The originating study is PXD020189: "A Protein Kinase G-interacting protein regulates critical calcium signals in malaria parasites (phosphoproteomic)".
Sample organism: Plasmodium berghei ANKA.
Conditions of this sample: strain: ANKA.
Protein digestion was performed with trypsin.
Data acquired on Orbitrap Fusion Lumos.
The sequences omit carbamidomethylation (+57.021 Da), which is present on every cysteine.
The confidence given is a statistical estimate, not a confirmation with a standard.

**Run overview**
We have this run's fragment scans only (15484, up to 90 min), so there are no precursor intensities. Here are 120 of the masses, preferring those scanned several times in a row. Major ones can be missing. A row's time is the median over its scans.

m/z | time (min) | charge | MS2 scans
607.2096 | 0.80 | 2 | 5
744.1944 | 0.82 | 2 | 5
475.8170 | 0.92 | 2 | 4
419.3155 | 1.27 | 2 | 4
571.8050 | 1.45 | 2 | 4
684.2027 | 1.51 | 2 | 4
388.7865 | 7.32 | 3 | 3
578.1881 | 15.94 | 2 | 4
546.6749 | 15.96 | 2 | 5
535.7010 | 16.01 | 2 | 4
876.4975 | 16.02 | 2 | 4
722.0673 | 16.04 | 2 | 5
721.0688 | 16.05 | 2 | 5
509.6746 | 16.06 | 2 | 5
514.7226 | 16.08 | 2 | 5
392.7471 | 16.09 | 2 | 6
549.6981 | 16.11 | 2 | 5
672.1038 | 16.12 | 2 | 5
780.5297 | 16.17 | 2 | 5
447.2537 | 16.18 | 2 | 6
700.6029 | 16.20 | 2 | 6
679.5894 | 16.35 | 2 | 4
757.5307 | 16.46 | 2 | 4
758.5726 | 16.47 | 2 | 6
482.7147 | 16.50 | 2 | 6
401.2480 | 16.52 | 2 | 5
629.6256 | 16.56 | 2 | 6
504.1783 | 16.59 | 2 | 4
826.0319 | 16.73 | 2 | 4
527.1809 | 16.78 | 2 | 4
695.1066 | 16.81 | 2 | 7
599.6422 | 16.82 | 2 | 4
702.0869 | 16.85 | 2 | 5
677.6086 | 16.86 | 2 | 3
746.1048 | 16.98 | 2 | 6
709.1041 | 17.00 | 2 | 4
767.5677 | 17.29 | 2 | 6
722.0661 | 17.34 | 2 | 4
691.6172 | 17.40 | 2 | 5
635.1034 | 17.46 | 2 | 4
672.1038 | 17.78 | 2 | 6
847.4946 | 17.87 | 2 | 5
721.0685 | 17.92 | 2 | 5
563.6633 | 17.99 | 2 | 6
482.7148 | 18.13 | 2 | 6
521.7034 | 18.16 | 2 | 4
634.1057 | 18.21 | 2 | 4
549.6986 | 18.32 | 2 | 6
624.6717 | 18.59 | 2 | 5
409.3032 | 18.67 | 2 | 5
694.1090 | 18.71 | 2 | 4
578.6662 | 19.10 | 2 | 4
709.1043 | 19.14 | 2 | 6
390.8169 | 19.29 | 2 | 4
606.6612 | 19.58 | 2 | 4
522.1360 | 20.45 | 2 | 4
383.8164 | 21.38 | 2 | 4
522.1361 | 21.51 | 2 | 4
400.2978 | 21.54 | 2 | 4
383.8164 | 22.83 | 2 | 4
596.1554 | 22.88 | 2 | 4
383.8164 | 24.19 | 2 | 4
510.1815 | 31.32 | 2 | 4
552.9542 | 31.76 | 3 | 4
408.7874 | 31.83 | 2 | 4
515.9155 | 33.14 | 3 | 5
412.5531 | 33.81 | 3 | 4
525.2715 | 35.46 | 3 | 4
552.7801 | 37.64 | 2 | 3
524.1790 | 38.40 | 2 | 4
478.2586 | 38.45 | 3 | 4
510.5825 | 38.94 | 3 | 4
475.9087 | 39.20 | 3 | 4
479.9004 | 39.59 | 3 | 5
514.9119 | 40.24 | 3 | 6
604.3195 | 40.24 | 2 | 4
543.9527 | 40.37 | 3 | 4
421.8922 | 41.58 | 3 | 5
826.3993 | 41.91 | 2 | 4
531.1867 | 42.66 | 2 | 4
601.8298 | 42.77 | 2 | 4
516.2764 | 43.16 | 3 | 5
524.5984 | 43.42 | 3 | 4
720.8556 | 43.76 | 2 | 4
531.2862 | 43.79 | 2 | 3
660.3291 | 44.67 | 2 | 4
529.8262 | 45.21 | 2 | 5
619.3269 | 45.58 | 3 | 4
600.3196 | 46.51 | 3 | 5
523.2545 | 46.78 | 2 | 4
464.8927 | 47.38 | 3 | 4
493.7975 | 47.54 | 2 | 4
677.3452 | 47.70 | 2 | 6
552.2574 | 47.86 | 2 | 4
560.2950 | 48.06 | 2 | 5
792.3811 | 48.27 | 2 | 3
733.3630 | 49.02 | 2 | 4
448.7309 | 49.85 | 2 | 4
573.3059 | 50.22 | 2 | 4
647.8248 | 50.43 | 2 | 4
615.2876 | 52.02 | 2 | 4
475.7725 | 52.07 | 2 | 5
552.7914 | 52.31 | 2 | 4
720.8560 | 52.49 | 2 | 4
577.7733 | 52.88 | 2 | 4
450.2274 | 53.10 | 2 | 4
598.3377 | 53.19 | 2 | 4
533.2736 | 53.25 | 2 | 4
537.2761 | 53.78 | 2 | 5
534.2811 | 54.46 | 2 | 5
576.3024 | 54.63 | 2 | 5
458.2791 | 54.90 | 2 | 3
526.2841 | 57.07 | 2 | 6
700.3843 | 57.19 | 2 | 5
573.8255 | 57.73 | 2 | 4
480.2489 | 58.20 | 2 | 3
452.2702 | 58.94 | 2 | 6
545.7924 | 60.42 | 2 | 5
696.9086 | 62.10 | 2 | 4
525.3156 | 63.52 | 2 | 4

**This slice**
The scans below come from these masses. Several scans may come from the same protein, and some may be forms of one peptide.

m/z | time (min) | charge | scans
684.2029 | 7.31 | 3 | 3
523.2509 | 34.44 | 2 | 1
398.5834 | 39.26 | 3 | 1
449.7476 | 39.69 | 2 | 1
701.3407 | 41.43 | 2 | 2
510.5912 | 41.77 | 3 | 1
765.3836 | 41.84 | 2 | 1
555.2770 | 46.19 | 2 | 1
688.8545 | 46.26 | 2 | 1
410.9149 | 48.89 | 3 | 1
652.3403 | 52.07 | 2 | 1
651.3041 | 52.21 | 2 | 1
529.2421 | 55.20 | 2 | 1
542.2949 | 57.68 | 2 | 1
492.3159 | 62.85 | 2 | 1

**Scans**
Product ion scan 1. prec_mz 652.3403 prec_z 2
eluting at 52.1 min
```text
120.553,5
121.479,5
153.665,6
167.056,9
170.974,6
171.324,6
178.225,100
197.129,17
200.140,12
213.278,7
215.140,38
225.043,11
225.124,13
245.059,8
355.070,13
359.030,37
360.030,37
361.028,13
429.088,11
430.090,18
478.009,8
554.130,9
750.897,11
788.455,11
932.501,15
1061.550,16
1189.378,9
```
First choice: EIEGSDVLNISK
Probability correct: 90%
Close rivals: none
Labelled peaks: 215.14 a(2); 1061.55 y(10); 932.50 y(9); 225.12 b(2)-H2O; 788.46 y(7)

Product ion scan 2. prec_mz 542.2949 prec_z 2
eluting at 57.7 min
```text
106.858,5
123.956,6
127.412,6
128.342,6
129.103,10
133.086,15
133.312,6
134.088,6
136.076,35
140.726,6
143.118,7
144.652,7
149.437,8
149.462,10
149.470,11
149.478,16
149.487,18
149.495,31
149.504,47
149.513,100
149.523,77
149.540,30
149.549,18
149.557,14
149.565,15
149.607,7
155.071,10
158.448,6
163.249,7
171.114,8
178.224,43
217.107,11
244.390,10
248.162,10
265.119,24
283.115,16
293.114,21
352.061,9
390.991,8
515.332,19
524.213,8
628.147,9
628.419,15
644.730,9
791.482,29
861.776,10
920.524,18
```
First choice: YEYINIIR
Probability correct: 99%
Close rivals: none
Labelled peaks: 136.08 Y immonium; 791.48 y(6); 265.12 a(2); 293.11 b(2); 515.33 y(4); 920.52 y(7); 628.42 y(5)

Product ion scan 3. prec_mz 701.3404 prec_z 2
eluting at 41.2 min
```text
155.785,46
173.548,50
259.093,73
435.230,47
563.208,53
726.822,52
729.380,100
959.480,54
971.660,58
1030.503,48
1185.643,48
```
First choice: EEIAETPIEENK
Probability correct: 90%
Close rivals: none
Labelled peaks: 729.38 y(6); 259.09 b(2); 959.48 y(8); 1030.50 y(9)

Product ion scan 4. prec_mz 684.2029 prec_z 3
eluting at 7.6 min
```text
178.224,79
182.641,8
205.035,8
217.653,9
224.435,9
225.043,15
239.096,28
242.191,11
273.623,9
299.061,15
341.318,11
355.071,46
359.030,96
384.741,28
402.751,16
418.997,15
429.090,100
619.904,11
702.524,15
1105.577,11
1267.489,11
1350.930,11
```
First choice: none found

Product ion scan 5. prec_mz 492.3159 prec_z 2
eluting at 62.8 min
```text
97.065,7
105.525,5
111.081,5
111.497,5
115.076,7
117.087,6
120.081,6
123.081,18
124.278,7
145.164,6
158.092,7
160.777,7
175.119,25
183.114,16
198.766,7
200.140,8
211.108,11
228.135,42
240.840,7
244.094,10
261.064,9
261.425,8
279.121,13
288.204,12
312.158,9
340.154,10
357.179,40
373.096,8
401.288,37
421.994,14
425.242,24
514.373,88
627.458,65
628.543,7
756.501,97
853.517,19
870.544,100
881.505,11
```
First choice: INELLILR
Probability correct: 99%
Close rivals: none
Labelled peaks: 870.54 y(7); 756.50 y(6); 514.37 y(4); 627.46 y(5); 228.14 b(2); 357.18 b(3); 401.29 y(3); 175.12 y(1); 853.52 y(7)-NH3; 288.20 y(2); 211.11 b(2)-NH3; 340.15 b(3)-NH3; 244.09 internal NE; 200.14 a(2); 158.09 y(1)-NH3

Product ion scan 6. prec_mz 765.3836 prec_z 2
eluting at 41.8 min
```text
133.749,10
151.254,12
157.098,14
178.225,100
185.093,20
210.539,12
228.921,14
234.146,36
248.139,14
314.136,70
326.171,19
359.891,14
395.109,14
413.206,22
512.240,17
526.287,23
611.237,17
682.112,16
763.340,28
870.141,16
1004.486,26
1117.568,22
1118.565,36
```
First choice: SPEVLLQHNYDSK
Probability correct: 99%
Close rivals: none
Labelled peaks: 314.14 b(3); 234.15 y(2); 763.34 y(6); 1004.49 y(8); 526.29 b(5); 413.21 b(4); 1117.57 y(9); 185.09 b(2); 326.17 internal PEV; 512.24 y(4); 157.10 a(2)

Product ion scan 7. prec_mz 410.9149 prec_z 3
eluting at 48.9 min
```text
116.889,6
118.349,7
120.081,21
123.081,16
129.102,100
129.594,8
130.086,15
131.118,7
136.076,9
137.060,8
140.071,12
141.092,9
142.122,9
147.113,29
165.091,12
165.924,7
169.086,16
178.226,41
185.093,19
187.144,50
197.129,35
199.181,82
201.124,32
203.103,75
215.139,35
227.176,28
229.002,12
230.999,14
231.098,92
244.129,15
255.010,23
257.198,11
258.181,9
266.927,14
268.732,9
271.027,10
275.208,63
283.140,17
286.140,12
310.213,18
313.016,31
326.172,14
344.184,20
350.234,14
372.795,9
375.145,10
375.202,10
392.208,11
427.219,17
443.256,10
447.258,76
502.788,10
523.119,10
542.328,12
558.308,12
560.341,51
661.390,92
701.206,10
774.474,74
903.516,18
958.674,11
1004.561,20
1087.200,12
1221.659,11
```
First choice: LLTEITLGDKK
Probability correct: 99%
Close rivals: none
Labelled peaks: 129.10 y(1)-H2O; 661.39 y(6); 199.18 a(2); 447.26 y(4); 774.47 y(7); 275.21 y(2); 560.34 y(5); 147.11 y(1); 227.18 b(2); 1004.56 y(9); 344.18 internal LTE; 903.52 y(8); 310.21 b(3)-H2O; 130.09 y(1)-NH3; 326.17 internal LTE-H2O; 542.33 y(5)-H2O; 286.14 internal LGD; 257.20 y(2)-H2O; 502.79 y(9)++; 443.26 y(8)-H2O++; 258.18 y(2)-NH3; 129.59 y(2)-NH3++

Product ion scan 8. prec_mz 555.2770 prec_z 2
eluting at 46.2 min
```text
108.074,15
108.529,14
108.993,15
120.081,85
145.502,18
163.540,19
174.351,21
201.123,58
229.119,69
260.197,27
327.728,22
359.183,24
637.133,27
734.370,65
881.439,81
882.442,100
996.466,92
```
First choice: IDFGSNSELK
Probability correct: 90%
Close rivals: none
Labelled peaks: 996.47 y(9); 120.08 F immonium; 881.44 y(8); 229.12 b(2); 734.37 y(7); 201.12 a(2); 260.20 y(2)

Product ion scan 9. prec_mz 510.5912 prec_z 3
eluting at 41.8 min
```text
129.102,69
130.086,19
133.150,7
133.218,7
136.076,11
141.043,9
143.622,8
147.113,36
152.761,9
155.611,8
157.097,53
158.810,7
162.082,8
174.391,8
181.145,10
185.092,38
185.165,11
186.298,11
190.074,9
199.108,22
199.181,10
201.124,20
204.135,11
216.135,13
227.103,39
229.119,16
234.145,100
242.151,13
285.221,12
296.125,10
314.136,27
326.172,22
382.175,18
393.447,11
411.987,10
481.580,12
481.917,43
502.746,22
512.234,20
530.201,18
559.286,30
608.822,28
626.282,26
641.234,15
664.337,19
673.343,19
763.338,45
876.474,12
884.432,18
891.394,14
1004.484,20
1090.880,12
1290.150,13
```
The same neutral mass as scan 6, in a different charge state and at about the same time. The peaks in common include scan 6's b(2), b(3), y(2), y(4), y(6) and y(8).
First choice: SPEVLLQHNYDSK
Probability correct: 99%
Close rivals: none
Labelled peaks: 234.15 y(2); 129.10 y(1)-H2O; 157.10 a(2); 763.34 y(6); 227.10 internal PE; 185.09 b(2); 147.11 y(1); 559.29 y(9)++; 608.82 y(10)++; 314.14 b(3); 626.28 y(5); 502.75 y(8)++; 326.17 internal PEV; 199.11 internal PE-CO; 201.12 internal EV-CO; 512.23 y(4); 1004.48 y(8); 130.09 y(1)-NH3; 664.34 y(11)-H2O++; 673.34 y(11)++; 530.20 internal HNYD; 382.18 y(6)++; 229.12 internal EV; 891.39 y(7); 216.14 y(2)-H2O; 242.15 internal LQ; 481.58 y(12)+++; 136.08 Y immonium; 296.13 b(3)-H2O

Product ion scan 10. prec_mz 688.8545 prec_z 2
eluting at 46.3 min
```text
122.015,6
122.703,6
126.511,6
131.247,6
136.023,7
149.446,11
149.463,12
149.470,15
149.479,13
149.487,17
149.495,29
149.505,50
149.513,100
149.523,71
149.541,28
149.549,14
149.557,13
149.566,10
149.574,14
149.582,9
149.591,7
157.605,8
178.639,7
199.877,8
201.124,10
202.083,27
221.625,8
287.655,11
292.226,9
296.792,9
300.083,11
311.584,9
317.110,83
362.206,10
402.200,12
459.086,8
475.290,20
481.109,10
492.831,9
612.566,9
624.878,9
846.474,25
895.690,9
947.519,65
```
First choice: SNDITGSNILTNK
Probability correct: 99%
Close rivals: none
Labelled peaks: 317.11 b(3); 947.52 y(9); 202.08 b(2); 846.47 y(8); 475.29 y(4); 300.08 b(3)-NH3; 362.21 y(3)

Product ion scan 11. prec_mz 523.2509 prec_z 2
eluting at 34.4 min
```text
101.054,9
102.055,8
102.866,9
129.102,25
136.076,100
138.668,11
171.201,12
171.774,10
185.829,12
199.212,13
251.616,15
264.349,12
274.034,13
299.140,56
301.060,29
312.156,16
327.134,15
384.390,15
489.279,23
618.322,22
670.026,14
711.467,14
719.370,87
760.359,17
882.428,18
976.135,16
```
First choice: YYTEISNR
Probability correct: 99%
Close rivals: none
Labelled peaks: 136.08 Y immonium; 719.37 y(6); 299.14 a(2); 489.28 y(4); 618.32 y(5); 882.43 y(7); 327.13 b(2); 102.06 E immonium

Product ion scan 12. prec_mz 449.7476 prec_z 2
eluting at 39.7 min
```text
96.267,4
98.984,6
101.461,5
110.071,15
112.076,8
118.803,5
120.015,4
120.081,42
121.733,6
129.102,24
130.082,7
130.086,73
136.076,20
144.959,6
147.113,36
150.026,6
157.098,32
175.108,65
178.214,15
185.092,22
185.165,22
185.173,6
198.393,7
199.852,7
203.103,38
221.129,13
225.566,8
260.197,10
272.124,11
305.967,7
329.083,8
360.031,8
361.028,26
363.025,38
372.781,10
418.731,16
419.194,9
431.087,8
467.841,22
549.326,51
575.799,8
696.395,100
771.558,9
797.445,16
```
First choice: TTFSTTLK
Probability correct: 99%
Close rivals: none
Labelled peaks: 696.40 y(6); 130.09 y(1)-NH3; 175.11 a(2); 549.33 y(5); 120.08 F immonium; 203.10 b(2); 147.11 y(1); 129.10 y(1)-H2O; 185.09 b(2)-H2O; 797.45 y(7); 260.20 y(2); 419.19 b(4)-H2O

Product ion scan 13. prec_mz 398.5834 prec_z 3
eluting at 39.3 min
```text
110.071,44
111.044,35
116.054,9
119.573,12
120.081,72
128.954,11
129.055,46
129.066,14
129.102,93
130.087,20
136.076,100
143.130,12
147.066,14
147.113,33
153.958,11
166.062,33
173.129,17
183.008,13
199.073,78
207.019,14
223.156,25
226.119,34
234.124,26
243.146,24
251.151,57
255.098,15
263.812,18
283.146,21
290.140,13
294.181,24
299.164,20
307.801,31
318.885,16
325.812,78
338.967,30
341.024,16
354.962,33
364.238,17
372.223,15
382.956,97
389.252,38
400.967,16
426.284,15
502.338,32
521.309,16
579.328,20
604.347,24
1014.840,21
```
First choice: IHITNLINKK
Probability correct: 95%
Close rivals: none
Labelled peaks: 129.10 y(1)-H2O; 251.15 b(2); 110.07 H immonium; 389.25 y(3); 147.11 y(1); 502.34 y(4); 223.16 a(2); 579.33 b(5); 130.09 y(1)-NH3; 364.24 b(3); 372.22 y(3)-NH3

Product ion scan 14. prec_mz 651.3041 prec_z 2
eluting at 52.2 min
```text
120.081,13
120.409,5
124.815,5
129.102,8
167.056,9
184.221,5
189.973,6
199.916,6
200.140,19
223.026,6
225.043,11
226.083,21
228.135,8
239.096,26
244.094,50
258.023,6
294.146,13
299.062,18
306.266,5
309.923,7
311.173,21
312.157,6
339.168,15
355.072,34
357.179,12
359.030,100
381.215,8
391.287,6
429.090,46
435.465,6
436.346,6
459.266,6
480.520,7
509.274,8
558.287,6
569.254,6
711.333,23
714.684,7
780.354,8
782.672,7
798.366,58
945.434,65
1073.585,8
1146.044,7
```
First choice: ENIFSSDQFSK
Probability correct: 99%
Close rivals: none
Labelled peaks: 945.43 y(8); 798.37 y(7); 244.09 b(2); 711.33 y(6); 226.08 b(2)-H2O; 339.17 b(3)-H2O; 120.08 F immonium; 357.18 b(3); 129.10 y(1)-H2O; 509.27 y(4); 780.35 y(7)-H2O; 381.22 y(3)

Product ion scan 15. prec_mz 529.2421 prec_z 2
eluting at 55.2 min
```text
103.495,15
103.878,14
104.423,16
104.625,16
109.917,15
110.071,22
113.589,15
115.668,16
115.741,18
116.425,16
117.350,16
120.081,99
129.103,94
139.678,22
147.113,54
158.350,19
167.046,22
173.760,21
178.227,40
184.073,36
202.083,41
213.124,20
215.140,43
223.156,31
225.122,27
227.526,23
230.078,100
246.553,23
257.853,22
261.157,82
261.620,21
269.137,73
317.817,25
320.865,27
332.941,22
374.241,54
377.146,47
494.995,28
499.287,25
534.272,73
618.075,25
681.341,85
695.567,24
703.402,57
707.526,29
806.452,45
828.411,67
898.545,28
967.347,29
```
First choice: NDFFCLNK
Probability correct: 99%
Close rivals: none
Labelled peaks: 230.08 b(2); 120.08 F immonium; 129.10 y(1)-H2O; 681.34 y(5); 261.16 y(2); 534.27 y(4); 828.41 y(6); 374.24 y(3); 147.11 y(1); 377.15 b(3); 202.08 a(2)

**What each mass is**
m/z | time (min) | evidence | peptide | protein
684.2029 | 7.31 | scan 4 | unlabelled | -
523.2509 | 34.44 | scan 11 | YYTEISNR | Serine/threonine protein kinase, putative (A0A509AP72)
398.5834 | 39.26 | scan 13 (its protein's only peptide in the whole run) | IHITNLINKK | Phosphoinositide phosphatase SAC1, putative (A0A509APF8) (rests on one peptide)
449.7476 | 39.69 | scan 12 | TTFSTTLK | Serine/threonine protein kinase, putative (A0A509AP72)
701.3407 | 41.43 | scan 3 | EEIAETPIEENK | Serine/threonine protein kinase, putative (A0A509AP72)
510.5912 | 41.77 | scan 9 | SPEVLLQHNYDSK | Serine/threonine protein kinase, putative (A0A509AP72)
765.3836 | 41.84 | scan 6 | SPEVLLQHNYDSK | Serine/threonine protein kinase, putative (A0A509AP72)
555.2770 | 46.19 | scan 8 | IDFGSNSELK | Serine/threonine protein kinase, putative (A0A509AP72)
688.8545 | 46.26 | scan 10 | SNDITGSNILTNK | Serine/threonine protein kinase, putative (A0A509AP72)
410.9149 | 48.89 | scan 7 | LLTEITLGDKK | Zinc finger protein, putative (A0A509APZ9)
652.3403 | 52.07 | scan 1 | EIEGSDVLNISK | DUF726 domain-containing protein (A0A509ALT7)
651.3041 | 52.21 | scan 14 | ENIFSSDQFSK | Serine/threonine protein kinase, putative (A0A509AP72)
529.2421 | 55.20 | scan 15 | NDFFCLNK | Serine/threonine protein kinase, putative (A0A509AP72)
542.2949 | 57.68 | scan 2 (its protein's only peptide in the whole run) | YEYINIIR | Dpy-19-like C-mannosyltransferase, putative (A0A509AM30) (rests on one peptide)
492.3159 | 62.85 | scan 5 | INELLILR | DUF726 domain-containing protein (A0A509ALT7)

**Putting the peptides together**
- Scans 1 and 5: 2 peptides of DUF726 domain-containing protein (PBANKA_0604600, A0A509ALT7). These scans cover residues 720-731 and 802-809 of its 1172 residues.
- Scans 3, 6, 8, 9, 10, 11, 12, 14 and 15: 8 peptides of Serine/threonine protein kinase, putative (PBANKA_1306900, A0A509AP72). These scans cover residues 151-162, 181-188, 789-798, 818-825, 957-969, 1092-1102, 1129-1141 and 1233-1240 of its 1325 residues.